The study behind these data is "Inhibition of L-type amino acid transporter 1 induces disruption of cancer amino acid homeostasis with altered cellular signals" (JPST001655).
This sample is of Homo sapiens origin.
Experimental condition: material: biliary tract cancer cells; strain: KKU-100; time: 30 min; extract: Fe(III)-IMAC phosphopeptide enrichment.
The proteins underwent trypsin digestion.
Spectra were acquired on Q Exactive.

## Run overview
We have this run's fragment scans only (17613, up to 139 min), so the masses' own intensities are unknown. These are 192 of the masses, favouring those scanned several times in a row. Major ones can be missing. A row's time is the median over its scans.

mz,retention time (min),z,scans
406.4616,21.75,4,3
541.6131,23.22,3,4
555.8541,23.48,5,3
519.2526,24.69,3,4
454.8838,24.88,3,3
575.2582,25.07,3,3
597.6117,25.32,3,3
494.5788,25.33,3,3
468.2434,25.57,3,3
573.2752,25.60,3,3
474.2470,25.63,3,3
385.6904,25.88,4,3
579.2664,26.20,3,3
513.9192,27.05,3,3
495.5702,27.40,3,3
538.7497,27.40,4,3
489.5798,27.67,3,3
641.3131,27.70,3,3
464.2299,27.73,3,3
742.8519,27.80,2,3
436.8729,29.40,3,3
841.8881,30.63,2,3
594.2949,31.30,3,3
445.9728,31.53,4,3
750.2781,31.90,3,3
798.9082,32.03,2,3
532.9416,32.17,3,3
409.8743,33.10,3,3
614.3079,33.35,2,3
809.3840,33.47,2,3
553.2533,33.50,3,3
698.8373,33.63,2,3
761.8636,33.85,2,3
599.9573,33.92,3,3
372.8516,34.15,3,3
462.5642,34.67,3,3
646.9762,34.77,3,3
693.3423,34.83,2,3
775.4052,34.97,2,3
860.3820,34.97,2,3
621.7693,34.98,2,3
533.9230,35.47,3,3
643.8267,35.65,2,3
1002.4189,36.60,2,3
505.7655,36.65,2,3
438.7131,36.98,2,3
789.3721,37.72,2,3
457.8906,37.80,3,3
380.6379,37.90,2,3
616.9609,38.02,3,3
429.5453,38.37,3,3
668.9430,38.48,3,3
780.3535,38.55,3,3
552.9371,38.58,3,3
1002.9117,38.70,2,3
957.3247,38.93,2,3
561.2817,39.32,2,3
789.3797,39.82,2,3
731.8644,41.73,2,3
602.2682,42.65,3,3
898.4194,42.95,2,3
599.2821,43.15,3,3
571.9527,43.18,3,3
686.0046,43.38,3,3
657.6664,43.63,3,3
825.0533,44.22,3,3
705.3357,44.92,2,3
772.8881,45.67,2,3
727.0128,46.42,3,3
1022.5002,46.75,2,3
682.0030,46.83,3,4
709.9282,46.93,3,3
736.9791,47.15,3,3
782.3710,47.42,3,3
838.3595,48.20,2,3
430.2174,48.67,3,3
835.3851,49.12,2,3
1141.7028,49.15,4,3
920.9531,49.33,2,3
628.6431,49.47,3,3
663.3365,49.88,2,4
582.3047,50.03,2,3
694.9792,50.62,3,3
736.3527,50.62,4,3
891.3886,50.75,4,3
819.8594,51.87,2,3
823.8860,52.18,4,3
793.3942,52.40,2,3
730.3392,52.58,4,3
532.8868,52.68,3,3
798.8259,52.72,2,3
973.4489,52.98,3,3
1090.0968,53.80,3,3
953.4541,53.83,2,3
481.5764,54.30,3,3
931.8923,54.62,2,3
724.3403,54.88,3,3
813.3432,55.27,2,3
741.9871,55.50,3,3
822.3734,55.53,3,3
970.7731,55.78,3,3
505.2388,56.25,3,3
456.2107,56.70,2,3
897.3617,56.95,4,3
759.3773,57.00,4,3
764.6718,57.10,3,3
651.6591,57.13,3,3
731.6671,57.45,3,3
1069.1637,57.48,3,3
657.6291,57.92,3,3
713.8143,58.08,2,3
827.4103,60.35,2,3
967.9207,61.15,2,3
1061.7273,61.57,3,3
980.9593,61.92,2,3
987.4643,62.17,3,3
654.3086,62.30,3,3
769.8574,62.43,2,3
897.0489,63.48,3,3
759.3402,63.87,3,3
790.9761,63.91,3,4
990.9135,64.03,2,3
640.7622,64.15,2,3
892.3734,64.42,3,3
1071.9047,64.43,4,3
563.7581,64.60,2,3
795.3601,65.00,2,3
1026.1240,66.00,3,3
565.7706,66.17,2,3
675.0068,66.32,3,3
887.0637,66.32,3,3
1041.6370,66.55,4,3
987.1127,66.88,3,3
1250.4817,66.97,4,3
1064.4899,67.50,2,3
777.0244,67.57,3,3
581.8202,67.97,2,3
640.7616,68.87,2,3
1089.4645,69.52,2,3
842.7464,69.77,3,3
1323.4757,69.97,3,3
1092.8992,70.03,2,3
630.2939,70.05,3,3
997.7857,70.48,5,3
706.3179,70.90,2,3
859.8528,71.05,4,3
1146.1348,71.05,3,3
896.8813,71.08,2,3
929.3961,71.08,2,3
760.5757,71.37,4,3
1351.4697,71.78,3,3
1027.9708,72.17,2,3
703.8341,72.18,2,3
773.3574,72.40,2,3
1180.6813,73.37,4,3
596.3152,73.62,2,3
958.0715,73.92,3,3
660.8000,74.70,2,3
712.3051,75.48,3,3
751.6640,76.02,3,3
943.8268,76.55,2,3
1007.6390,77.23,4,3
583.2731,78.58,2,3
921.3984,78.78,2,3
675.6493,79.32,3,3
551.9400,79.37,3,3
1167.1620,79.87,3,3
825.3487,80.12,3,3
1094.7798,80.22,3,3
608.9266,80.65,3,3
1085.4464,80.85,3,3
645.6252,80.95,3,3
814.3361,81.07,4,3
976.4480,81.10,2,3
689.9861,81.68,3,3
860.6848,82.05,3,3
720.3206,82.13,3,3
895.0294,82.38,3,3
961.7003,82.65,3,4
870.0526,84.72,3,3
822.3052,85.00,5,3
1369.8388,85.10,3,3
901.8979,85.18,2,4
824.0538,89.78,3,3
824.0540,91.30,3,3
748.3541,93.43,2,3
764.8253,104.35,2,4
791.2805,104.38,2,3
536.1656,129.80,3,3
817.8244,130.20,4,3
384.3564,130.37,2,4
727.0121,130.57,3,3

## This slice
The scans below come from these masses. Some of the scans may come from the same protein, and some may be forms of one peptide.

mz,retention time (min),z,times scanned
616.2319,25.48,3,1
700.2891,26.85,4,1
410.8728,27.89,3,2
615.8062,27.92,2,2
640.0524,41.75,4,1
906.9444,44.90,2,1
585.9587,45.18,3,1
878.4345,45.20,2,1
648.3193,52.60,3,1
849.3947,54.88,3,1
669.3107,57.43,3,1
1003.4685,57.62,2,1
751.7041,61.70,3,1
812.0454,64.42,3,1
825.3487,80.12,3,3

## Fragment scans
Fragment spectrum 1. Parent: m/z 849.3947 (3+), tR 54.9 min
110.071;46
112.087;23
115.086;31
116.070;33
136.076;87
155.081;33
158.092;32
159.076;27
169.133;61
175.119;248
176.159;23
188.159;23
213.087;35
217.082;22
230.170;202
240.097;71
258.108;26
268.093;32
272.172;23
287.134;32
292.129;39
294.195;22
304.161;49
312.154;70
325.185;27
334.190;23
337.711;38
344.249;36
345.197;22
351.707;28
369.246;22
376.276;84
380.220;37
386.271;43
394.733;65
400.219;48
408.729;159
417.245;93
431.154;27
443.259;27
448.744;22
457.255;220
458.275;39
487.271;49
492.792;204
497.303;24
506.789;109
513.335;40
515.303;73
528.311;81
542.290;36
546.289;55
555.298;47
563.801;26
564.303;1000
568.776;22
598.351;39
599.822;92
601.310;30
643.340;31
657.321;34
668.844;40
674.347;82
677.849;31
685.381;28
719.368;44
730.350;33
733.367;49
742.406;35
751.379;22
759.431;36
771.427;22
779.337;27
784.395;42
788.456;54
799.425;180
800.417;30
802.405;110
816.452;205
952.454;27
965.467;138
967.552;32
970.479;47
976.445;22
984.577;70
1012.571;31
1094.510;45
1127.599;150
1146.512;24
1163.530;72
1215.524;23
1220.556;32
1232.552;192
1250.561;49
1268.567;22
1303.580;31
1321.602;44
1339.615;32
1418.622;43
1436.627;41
Fragment annotation: y1 +R 175.12, y2 +E 304.16, y3 +L 417.25, y4 +E 546.29, y5 +Q 674.35, y6 +Q 802.41, y7 +Y 965.47, y8 +E 1094.51, b1 +[TMT6plex]-R 386.27, b4(2+) +QTS 351.71, b5 +G 759.43, b5(2+) 380.22, b6 +G 816.45, b6(2+) 408.73, b7(2+) +P 457.26, b8 +V 1012.57, b8(2+) 506.79, b9 +D 1127.60, b9(2+) 564.30, b10(2+) +A 599.82, b11(2+) +S 643.34, y1-NH3 158.09, y2-NH3 287.13, y3-NH3 400.22, y5-NH3 657.32, y6-H2O 784.40, y9-H3PO4 1163.53, y10-H3PO4 1250.56, y11-H3PO4 1321.60, y12-H3PO4 1436.63, b2-NH3 497.30, b3-NH3 598.35, b4-NH3 685.38, b5-NH3 742.41, b6-NH3 799.43, b7-NH3(2+) 448.74, b9-H2O(2+) 555.30, b12-H3PO4(2+) 677.85, a6 788.46, a8 984.58, int GP 155.08, int AS 159.08, int QE-H2O 240.10, int QE 258.11, int YQ 292.13, int PVD 312.15, imm R-NH3 112.09, imm Y 136.08, cleaved tag 230.17
Interpretation: [TMT6plex]-RQTSGGPVDASS[Phospho]EYQQELER
Probability correct: 95%
Not ruled out: -

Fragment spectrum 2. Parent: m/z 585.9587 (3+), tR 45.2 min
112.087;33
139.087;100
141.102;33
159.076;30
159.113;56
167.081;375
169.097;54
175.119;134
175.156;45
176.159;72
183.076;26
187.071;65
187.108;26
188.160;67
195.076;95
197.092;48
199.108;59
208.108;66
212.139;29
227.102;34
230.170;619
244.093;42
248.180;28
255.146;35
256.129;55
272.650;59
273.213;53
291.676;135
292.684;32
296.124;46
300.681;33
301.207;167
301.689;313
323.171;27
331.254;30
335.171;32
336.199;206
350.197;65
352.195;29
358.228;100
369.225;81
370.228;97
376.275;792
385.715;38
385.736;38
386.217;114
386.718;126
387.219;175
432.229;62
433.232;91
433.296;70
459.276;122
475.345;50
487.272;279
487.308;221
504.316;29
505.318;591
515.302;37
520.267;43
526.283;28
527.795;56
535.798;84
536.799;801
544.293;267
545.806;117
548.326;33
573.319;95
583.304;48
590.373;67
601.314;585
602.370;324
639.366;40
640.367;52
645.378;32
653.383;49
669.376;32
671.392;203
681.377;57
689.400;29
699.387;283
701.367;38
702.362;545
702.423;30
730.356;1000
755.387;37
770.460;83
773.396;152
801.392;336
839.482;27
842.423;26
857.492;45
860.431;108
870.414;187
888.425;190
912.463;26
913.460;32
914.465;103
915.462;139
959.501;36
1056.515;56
Fragment annotation: y1 +K[TMT6plex] 376.28, y2 +E 505.32, y3 +P 602.37, y3(2+) 301.69, b1 +[TMT6plex]-A 301.21, b2 +G 358.23, b3 +E 487.27, b4 +G 544.29, b5 +G 601.31, b6 +E 730.36, b7 +A 801.39, b8 +S 888.43, y2-H2O 487.31, y3-H2O(2+) 292.68, y4-H3PO4 671.39, y4-H3PO4(2+) 336.20, y5-H3PO4 770.46, y5-H3PO4(2+) 385.74, y6-H3PO4 857.49, b4-H2O 526.28, b5-H2O 583.30, b8-H2O 870.41, b10-H3PO4 1056.52, a1 273.21, a3 459.28, a5 573.32, a6 702.36, a7 773.40, a8 860.43, int AS 159.08, int SV-CO 159.11, int SV-H2O 169.10, int GE 187.07, int SV 187.11, int PE-CO 199.11, int PE 227.10, int GEG 244.09, cleaved tag 230.17
Interpretation: [TMT6plex]-AGEGGEASVS[Phospho]PEK[TMT6plex]
Probability correct: 99%
Not ruled out: -

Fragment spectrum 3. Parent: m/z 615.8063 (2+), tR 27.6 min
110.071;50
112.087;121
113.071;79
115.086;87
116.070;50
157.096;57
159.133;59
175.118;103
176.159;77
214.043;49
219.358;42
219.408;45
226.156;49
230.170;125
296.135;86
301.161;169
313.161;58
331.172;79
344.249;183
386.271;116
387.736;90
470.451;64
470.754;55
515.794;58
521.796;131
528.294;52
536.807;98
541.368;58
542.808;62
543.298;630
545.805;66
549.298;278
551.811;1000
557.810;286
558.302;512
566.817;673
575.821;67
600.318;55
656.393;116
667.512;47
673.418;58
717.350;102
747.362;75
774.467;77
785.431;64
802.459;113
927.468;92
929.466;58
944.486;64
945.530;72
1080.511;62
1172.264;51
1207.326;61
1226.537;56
Fragment annotation: y1 +R 175.12, b1 +[TMT6plex]-R 386.27, b4 +SIS 673.42, b5 +E 802.46, y3-H3PO4 331.17, y7-H3PO4 747.36, b4-NH3 656.39, b5-NH3 785.43, a5 774.47, parent-H3PO4(2+) 566.82, imm R-NH3 112.09, cleaved tag 230.17
Interpretation: [TMT6plex]-RSISES[Phospho]SR
Probability correct: 50%
Not ruled out: [TMT6plex]-RSISESS[Phospho]R (45%)

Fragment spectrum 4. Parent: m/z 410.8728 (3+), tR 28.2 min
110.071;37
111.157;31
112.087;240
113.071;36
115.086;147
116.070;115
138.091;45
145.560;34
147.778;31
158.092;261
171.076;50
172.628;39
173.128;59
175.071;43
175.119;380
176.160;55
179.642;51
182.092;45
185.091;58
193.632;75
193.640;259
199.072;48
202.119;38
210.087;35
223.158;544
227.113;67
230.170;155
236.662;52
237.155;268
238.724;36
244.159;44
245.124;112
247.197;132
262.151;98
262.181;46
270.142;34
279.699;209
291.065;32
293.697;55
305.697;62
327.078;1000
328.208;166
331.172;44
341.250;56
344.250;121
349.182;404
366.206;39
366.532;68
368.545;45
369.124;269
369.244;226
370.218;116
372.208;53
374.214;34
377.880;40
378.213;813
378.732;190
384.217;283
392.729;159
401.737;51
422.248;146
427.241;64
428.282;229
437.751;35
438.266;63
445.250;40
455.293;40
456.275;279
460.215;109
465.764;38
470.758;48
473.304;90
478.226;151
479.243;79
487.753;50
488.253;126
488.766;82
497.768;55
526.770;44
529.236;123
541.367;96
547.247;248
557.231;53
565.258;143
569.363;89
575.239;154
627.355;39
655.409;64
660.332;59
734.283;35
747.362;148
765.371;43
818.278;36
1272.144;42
Fragment annotation: y1 +R 175.12, y2 +S 262.15, y3 +S 349.18, y4 +E 478.23, b1(2+) +[TMT6plex]-R 193.64, b2 +S 473.30, b2(2+) 237.16, b3(2+) +I 293.70, y1-NH3 158.09, y2-NH3 245.12, y3-H2O 331.17, y4-H2O 460.22, y5-H3PO4 547.25, y6-H3PO4 660.33, y7-H3PO4 747.36, b2-H2O 455.29, b2-NH3 456.28, b3-NH3 569.36, b4-H3PO4 655.41, b4-H3PO4(2+) 328.21, b5-H3PO4(2+) 392.73, parent-H3PO4(3+) 378.21, imm R-NH3 112.09, cleaved tag 230.17
Interpretation: [TMT6plex]-RSIS[Phospho]ESSR
Probability correct: 99%
Not ruled out: -

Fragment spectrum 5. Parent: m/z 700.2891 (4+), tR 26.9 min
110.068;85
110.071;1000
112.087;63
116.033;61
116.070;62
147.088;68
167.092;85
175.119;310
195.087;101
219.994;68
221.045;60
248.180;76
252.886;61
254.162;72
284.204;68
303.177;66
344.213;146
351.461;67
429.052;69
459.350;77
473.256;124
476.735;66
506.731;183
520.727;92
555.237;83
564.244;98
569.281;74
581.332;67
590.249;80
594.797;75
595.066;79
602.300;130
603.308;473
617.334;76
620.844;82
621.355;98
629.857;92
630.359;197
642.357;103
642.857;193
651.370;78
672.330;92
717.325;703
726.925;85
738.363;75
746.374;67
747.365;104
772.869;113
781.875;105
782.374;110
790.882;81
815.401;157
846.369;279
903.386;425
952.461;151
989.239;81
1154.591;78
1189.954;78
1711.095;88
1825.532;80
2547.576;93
Fragment annotation: y1 +R 175.12, y2 +Q 303.18, y6 617.33, y7 +E 746.37, b1 +[TMT6plex]-N 344.21, b2 +E 473.26, b3 +E 602.30, b4 +D 717.33, b5 +E 846.37, b6 +G 903.39, b7(2+) +H 520.73, b8(2+) +S 564.24, y8-H3PO4 815.40, y9-H3PO4 952.46, y9-H3PO4(2+) 476.74, y11-H3PO4(2+) 603.31, b8-H2O(2+) 555.24, int GH-CO 167.09, int GH 195.09, int PR 254.16, imm H 110.07, imm R-NH3 112.09
Interpretation: [TMT6plex]-NEEDEGHSNSS[Phospho]PRHS[Phospho]EAATAQR
Probability correct: 55%
Not ruled out: [TMT6plex]-NEEDEGHS[Phospho]NSSPRHS[Phospho]EAATAQR (40%)

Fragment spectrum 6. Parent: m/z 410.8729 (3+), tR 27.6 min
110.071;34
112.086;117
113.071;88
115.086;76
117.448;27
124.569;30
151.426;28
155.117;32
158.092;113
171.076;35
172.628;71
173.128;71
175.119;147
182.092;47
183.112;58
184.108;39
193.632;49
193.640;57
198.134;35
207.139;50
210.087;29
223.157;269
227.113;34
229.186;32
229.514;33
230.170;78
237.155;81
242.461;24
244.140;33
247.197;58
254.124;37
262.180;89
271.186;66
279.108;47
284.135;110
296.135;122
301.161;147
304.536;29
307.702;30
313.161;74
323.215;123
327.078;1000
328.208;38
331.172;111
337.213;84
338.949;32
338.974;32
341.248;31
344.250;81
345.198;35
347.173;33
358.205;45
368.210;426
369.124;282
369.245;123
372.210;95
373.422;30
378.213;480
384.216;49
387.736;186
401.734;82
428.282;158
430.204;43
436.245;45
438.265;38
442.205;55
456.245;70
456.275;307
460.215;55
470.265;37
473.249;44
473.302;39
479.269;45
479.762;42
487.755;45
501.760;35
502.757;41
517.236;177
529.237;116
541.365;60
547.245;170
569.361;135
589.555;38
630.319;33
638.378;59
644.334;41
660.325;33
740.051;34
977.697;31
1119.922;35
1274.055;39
The same precursor as scan 4. A modification may sit on another residue here, which would move the fragments between the two sites. Recurring here: that scan's b1(2+), b2, b2(2+) and y1.
Fragment annotation: y1 +R 175.12, b1(2+) +[TMT6plex]-R 193.64, b2 +S 473.30, b2(2+) 237.16, b4(2+) +IS 337.21, b5(2+) +E 401.73, y1-NH3 158.09, y2-H3PO4 244.14, y3-H3PO4 331.17, y4-H3PO4 460.22, y5-H3PO4 547.25, y6-H3PO4 660.33, b2-NH3 456.28, b3-NH3 569.36, b4-H2O(2+) 328.21, b6-H2O(2+) 436.25, b7-H3PO4(2+) 479.76, parent-H3PO4(3+) 378.21, imm R-NH3 112.09, cleaved tag 230.17
Interpretation: [TMT6plex]-RSISESS[Phospho]R
Probability correct: 55%
Not ruled out: [TMT6plex]-RSISES[Phospho]SR (45%)

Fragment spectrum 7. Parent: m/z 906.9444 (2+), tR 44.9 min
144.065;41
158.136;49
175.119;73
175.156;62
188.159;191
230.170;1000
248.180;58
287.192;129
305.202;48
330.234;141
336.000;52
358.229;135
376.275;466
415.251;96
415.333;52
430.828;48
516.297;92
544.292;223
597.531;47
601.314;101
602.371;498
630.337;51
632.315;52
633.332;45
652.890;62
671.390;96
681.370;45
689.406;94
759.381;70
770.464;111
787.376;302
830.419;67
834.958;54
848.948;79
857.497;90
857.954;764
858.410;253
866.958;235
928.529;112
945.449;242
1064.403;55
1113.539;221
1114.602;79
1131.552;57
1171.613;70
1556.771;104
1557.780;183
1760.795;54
Against scan 2, this peptide measures about 57.02 Da heavier. The peaks in common include scan 2's y1 and y3. Shifted by that mass: that scan's b1 to 358.23 (b2 here), b2 to 415.25 (b3 here), b3 to 544.29 (b4 here), b4 to 601.31 (b5 here), b6 to 787.38 (b7 here).
Fragment annotation: y1 +K[TMT6plex] 376.28, y3 +PE 602.37, b1 +[TMT6plex]-G 287.19, b2 +A 358.23, b3 +G 415.25, b4 +E 544.29, b5 +G 601.31, b7 +GE 787.38, b8 +A 858.41, b9 +S 945.45, y4-H3PO4 671.39, y5-H3PO4 770.46, y6-H3PO4 857.50, y7-H3PO4 928.53, y9-H3PO4 1114.60, y10-H3PO4 1171.61, b11-H3PO4 1113.54, a2 330.23, a4 516.30, a7 759.38, a8 830.42, parent-H3PO4(2+) 857.95, cleaved tag 230.17
Interpretation: [TMT6plex]-GAGEGGEASVS[Phospho]PEK[TMT6plex]
Probability correct: 99%
Not ruled out: -

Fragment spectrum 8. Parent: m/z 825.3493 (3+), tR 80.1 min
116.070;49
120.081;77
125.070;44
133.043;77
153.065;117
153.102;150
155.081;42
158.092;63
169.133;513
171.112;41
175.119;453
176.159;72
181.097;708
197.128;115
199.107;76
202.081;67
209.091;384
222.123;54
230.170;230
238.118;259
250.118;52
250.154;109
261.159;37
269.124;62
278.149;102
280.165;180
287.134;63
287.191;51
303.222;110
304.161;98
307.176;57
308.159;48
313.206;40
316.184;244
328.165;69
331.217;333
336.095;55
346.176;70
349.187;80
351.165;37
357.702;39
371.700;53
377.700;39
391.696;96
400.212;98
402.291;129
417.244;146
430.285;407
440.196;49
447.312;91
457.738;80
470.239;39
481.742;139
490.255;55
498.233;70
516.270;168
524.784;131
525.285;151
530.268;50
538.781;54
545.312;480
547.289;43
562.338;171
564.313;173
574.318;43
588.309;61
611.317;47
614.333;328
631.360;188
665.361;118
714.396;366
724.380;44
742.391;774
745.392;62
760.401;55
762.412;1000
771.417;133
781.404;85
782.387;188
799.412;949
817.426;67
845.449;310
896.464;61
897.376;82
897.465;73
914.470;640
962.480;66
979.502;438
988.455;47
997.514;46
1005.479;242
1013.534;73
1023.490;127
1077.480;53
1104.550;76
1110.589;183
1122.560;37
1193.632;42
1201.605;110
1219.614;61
Fragment annotation: none
Interpretation: not identified

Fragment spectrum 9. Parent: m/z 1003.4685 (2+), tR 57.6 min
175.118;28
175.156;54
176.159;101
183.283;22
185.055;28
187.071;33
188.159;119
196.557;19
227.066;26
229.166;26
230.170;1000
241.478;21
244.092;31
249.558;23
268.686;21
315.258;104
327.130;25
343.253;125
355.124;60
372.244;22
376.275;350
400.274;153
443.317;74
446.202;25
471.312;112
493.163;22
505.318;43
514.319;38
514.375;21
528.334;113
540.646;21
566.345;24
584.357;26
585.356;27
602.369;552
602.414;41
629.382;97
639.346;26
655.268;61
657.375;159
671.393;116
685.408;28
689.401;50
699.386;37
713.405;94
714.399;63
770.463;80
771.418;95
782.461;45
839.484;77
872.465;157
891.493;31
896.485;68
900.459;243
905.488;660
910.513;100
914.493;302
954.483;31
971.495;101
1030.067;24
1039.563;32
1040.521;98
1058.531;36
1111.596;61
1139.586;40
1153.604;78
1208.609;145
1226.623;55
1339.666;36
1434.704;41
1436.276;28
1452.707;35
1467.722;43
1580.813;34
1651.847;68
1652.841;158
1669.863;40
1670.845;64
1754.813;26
Compared with scan 2, this peptide measures about 250.07 Da heavier. Shared peaks include scan 2's y1, y2 and y3.
Fragment annotation: y1 +K[TMT6plex] 376.28, y2 +E 505.32, y3 +P 602.37, b1 +[TMT6plex]-L 343.25, b2 +G 400.27, b3 +A 471.31, b4 +G 528.33, b5 +E 657.38, b6 +G 714.40, b7 +G 771.42, b8 +E 900.46, b9 +A 971.50, y3-H2O 584.36, y4-H3PO4 671.39, y5-H3PO4 770.46, b10-H3PO4 1040.52, b11-H3PO4 1139.59, a1 315.26, a3 443.32, a5 629.38, a8 872.47, parent-H3PO4(2+) 954.48, int GEG 244.09, cleaved tag 230.17
Interpretation: [TMT6plex]-LGAGEGGEAS[Phospho]VS[Phospho]PEK[TMT6plex]
Probability correct: 99%
Not ruled out: -

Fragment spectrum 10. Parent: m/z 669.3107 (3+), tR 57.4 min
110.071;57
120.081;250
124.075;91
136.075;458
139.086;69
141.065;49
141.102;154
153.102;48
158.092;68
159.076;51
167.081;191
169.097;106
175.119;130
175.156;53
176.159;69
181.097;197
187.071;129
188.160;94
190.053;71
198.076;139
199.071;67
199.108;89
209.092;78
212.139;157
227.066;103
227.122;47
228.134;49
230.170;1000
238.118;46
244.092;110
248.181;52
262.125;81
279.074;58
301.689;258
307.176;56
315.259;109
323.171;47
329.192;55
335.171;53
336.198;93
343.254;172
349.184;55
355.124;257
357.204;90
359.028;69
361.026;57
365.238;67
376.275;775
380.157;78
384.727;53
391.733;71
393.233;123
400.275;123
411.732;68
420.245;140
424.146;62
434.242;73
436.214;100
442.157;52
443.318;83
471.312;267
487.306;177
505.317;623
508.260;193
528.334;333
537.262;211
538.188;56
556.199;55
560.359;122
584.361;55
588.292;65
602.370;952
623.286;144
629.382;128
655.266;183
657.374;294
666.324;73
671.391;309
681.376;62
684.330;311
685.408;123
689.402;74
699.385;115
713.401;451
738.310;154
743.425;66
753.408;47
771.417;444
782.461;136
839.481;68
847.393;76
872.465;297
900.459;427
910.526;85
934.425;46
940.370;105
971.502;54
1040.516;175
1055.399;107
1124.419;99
The same neutral mass as scan 9, at another charge and at about the same time. The peaks in common include that scan's b4, b5, b7, b8, b9, y1, y2 and y3.
Fragment annotation: y1 +K[TMT6plex] 376.28, y2 +E 505.32, y3 +P 602.37, y3(2+) 301.69, b1 +[TMT6plex]-L 343.25, b2 +G 400.28, b3 +A 471.31, b4 +G 528.33, b5 +E 657.37, b7 +GG 771.42, b8 +E 900.46, b9 +A 971.50, y2-H2O 487.31, y3-H2O 584.36, y4-H3PO4 671.39, y4-H3PO4(2+) 336.20, b7-H2O 753.41, b10-H3PO4 1040.52, a1 315.26, a3 443.32, a5 629.38, a7 743.43, a8 872.47, int GEG 244.09, cleaved tag 230.17
Interpretation: [TMT6plex]-LGAGEGGEAS[Phospho]VS[Phospho]PEK[TMT6plex]
Probability correct: 90%
Not ruled out: -

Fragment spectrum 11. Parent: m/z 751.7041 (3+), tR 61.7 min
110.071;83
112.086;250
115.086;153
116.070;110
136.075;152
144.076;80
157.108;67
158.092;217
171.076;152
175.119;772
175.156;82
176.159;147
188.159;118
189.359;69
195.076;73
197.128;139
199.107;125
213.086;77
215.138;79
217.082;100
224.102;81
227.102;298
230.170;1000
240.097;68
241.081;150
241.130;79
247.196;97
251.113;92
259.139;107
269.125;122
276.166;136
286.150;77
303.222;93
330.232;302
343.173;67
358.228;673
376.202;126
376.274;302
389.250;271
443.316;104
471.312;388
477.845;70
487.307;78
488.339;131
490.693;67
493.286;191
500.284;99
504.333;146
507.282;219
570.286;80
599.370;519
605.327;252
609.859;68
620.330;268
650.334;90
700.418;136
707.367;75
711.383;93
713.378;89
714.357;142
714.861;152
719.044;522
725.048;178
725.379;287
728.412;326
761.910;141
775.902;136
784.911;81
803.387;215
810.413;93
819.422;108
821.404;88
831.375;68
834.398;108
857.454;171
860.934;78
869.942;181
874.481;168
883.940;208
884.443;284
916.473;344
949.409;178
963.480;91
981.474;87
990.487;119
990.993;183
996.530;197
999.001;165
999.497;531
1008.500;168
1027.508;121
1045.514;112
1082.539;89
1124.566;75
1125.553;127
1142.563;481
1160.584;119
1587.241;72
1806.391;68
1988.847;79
Fragment annotation: y1 +R 175.12, y2 +T 276.17, y3 +L 389.25, y5 +SE 605.33, b1 +[TMT6plex]-Q 358.23, b2 +L 471.31, b3 +Q 599.37, b4 +E 728.41, b5 +E 857.45, b6(2+) +R 507.28, b8(2+) +PE 620.33, y1-H2O 157.11, y1-NH3 158.09, y2-NH3 259.14, y4-H2O 500.28, y7-H3PO4 803.39, y8-H3PO4 916.47, y9-H3PO4 1045.51, y10-H3PO4 1142.56, y12-H3PO4(2+) 714.36, b4-NH3 711.38, b6-NH3 996.53, b11-H3PO4(2+) 775.90, b12-H3PO4(2+) 819.42, b13-H3PO4(2+) 883.94, a1 330.23, a2 443.32, a4 700.42, parent-H3PO4(3+) 719.04, int LT-H2O 197.13, int PE-CO 199.11, int LT 215.14, int ES 217.08, int PE 227.10, int ER 286.15, imm R-NH3 112.09, cleaved tag 230.17, y12-H3PO4(2+) 13C 714.86, b13-H3PO4(2+) 13C 884.44
Interpretation: [TMT6plex]-QLQEERPELS[Phospho]ESELTR
Probability correct: 90%
Not ruled out: [TMT6plex]-QLQEERPELSES[Phospho]ELTR (5%)

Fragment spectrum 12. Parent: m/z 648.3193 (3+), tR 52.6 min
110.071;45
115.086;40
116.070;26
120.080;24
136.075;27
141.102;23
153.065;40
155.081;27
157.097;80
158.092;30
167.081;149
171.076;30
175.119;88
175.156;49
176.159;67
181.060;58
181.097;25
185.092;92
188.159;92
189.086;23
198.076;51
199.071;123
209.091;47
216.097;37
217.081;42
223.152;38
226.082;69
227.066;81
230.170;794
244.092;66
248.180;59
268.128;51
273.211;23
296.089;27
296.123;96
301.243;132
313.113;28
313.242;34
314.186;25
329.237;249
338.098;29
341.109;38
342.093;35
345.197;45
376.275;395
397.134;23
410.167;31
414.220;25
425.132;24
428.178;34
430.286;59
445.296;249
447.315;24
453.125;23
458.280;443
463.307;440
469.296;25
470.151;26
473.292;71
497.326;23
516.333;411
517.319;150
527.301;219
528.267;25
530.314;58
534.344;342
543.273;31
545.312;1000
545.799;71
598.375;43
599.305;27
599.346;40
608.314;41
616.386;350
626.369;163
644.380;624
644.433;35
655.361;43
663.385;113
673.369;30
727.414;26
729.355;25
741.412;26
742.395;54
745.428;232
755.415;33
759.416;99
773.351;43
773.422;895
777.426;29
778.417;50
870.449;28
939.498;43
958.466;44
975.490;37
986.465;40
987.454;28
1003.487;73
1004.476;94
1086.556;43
Fragment annotation: y1 +K[TMT6plex] 376.28, y2 +S 463.31, y3 +A 534.34, y4 +E 663.39, y5 +N 777.43, b1 +[TMT6plex]-V 329.24, b2 +E 458.28, b3 +S 545.31, b4 +V 644.38, b5 +E 773.42, y2-H2O 445.30, y2-H2O(2+) 223.15, y3-H2O 516.33, y5-H2O 759.42, y7-H3PO4 975.49, b3-H2O 527.30, b4-H2O 626.37, b5-H2O 755.42, b7-H3PO4 939.50, a1 301.24, a2 430.29, a3 517.32, a4 616.39, a5 745.43, int ES-CO 189.09, int ES-H2O 199.07, int EN-CO 216.10, int ES 217.08, int EN-H2O 226.08, int EN 244.09, cleaved tag 230.17
Interpretation: [TMT6plex]-VESVEPS[Phospho]ENEASK[TMT6plex]
Probability correct: 98%
Not ruled out: -

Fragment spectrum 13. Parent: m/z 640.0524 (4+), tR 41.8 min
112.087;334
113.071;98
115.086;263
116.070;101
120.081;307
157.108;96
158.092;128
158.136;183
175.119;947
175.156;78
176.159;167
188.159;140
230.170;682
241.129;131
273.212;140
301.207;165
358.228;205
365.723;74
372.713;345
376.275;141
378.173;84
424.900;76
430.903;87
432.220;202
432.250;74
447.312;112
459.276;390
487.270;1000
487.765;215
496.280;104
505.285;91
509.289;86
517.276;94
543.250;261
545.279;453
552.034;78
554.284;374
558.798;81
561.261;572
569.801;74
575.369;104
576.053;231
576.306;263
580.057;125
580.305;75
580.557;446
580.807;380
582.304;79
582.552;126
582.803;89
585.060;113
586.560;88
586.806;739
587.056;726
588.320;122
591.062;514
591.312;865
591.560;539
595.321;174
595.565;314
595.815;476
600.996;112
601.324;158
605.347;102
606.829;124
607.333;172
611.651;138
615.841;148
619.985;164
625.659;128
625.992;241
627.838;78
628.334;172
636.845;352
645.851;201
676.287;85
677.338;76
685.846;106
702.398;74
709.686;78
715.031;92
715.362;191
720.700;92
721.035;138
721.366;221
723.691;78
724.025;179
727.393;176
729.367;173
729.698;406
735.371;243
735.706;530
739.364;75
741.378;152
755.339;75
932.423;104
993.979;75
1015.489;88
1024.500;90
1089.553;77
Fragment annotation: none
Interpretation: no reliable match

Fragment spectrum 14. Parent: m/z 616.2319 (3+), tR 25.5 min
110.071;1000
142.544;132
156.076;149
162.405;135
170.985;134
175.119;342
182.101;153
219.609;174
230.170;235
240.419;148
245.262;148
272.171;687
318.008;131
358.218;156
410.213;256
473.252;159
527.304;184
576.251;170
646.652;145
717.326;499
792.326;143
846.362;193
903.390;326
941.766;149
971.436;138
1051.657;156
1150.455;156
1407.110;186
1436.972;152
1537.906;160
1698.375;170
Fragment annotation: y1 +R 175.12, y2 +P 272.17, b2 +[TMT6plex]-NE 473.25, b4 +ED 717.33, b5 +E 846.36, b6 +G 903.39, imm H 110.07, cleaved tag 230.17
Interpretation: [TMT6plex]-NEEDEGHS[Phospho]NSS[Phospho]PR
Probability correct: 50%
Not ruled out: [TMT6plex]-NEEDEGHSNS[Phospho]S[Phospho]PR (45%)

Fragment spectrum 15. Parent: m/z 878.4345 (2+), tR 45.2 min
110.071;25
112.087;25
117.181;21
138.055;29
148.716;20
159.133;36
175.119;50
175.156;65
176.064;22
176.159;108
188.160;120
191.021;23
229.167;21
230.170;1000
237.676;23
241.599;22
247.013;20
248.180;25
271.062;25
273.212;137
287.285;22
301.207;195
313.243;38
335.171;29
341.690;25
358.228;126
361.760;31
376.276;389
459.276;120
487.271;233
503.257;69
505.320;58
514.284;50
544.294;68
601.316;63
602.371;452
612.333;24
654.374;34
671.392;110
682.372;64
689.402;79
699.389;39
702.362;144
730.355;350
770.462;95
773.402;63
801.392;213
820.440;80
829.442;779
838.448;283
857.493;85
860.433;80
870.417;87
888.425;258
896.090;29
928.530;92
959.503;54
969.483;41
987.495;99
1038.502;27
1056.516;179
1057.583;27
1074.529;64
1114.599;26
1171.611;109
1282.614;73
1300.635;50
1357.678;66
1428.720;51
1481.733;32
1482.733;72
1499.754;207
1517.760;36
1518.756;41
Same neutral mass as scan 2, at another charge and at about the same time. Shared peaks include scan 2's b4, b5, b6, b7, b8, y1, y2 and y3.
Fragment annotation: y1 +K[TMT6plex] 376.28, y2 +E 505.32, y3 +P 602.37, b1 +[TMT6plex]-A 301.21, b2 +G 358.23, b3 +E 487.27, b4 +G 544.29, b5 +G 601.32, b6 +E 730.36, b7 +A 801.39, b8 +S 888.43, b9 +V 987.50, y4-H3PO4 671.39, y5-H3PO4 770.46, y6-H3PO4 857.49, y7-H3PO4 928.53, y8-H3PO4 1057.58, y9-H3PO4 1114.60, y10-H3PO4 1171.61, y12-H3PO4 1357.68, b8-H2O 870.42, b9-H2O 969.48, b10-H3PO4 1056.52, b12-H3PO4 1282.61, a1 273.21, a3 459.28, a6 702.36, a7 773.40, a8 860.43, a9 959.50, parent-H3PO4(2+) 829.44, cleaved tag 230.17
Interpretation: [TMT6plex]-AGEGGEASVS[Phospho]PEK[TMT6plex]
Probability correct: 99%
Not ruled out: -

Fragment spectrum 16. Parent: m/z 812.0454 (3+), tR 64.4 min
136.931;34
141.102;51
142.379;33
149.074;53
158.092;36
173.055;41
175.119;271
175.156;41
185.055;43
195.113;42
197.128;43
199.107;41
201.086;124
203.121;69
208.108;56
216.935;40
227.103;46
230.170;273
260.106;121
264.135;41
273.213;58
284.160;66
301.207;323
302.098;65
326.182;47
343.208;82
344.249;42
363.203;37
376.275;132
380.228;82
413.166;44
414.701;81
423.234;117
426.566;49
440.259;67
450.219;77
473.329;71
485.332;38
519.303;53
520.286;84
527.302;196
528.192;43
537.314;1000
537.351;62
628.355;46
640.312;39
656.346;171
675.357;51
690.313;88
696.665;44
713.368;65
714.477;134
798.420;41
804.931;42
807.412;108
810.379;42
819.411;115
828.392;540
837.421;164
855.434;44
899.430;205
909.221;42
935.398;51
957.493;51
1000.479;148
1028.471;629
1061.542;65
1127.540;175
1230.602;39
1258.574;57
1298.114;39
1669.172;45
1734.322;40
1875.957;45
Fragment annotation: y1 +R 175.12, y3 +PA 343.21, y4 +P 440.26, y5 +P 537.31, y9 935.40, b1 +[TMT6plex]-A 301.21, b3 +PE 527.30, b4 +E 656.35, b5 +G 713.37, b6 +D 828.39, b7 +A 899.43, b8 +E 1028.47, b9 +V 1127.54, b10 +M 1258.57, y1-NH3 158.09, y3-NH3 326.18, y4-NH3 423.23, y5-NH3 520.29, y9-H3PO4 837.42, b6-H2O 810.38, a1 273.21, a8 1000.48, int GD 173.06, int PP 195.11, int PE-CO 199.11, int AE 201.09, int PE 227.10, int MQ 260.11, int EGD 302.10, int PPPA 363.20, int PEEG 413.17, int PEEGD 528.19, cleaved tag 230.17
Interpretation: [TMT6plex]-APEEGDAEVMQLGSSS[Phospho]PPPAR
Probability correct: 70%
Not ruled out: [TMT6plex]-APEEGDAEVMQLGSS[Phospho]SPPPAR (20%); [TMT6plex]-APEEGDAEVMQLGS[Phospho]SSPPPAR (10%)

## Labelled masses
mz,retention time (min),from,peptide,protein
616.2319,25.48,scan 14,[TMT6plex]-NEEDEGHS[Phospho]NSS[Phospho]PR (site uncertain),HNRNPD
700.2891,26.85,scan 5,[TMT6plex]-NEEDEGHSNSS[Phospho]PRHS[Phospho]EAATAQR (site uncertain),HNRNPD
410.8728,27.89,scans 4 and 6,[TMT6plex]-RSIS[Phospho]ESSR,PNN
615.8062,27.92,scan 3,[TMT6plex]-RSISES[Phospho]SR (site uncertain),PNN
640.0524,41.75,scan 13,unassigned,-
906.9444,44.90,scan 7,[TMT6plex]-GAGEGGEASVS[Phospho]PEK[TMT6plex],TCOF1
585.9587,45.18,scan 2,[TMT6plex]-AGEGGEASVS[Phospho]PEK[TMT6plex],TCOF1
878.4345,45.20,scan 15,[TMT6plex]-AGEGGEASVS[Phospho]PEK[TMT6plex],TCOF1
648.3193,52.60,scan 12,[TMT6plex]-VESVEPS[Phospho]ENEASK[TMT6plex],PNN
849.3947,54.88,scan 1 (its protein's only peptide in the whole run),[TMT6plex]-RQTSGGPVDASS[Phospho]EYQQELER,ATP5PF (rests on one peptide)
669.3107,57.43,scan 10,[TMT6plex]-LGAGEGGEAS[Phospho]VS[Phospho]PEK[TMT6plex],TCOF1
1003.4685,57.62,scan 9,[TMT6plex]-LGAGEGGEAS[Phospho]VS[Phospho]PEK[TMT6plex],TCOF1
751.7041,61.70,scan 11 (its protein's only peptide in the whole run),[TMT6plex]-QLQEERPELS[Phospho]ESELTR (site uncertain),UBTF (rests on one peptide)
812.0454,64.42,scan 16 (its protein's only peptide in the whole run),[TMT6plex]-APEEGDAEVMQLGSSS[Phospho]PPPAR (site uncertain),PWWP2B (rests on one peptide)
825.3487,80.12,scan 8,unassigned,-

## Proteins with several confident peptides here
- Scans 2, 7, 9, 10 and 15: 3 peptides of Treacle protein (TCOF1, Q13428). These scans cover residues 1367-1381 of its 1488 residues.
- Scans 3, 4, 6 and 12: 2 peptides of Pinin (PNN, Q9H307). These scans cover residues 411-423 and 689-696 of its 717 residues.
- Scans 5 and 14: 2 peptides of Heterogeneous nuclear ribonucleoprotein D0 (HNRNPD, Q14103). These scans cover residues 73-94 of its 355 residues.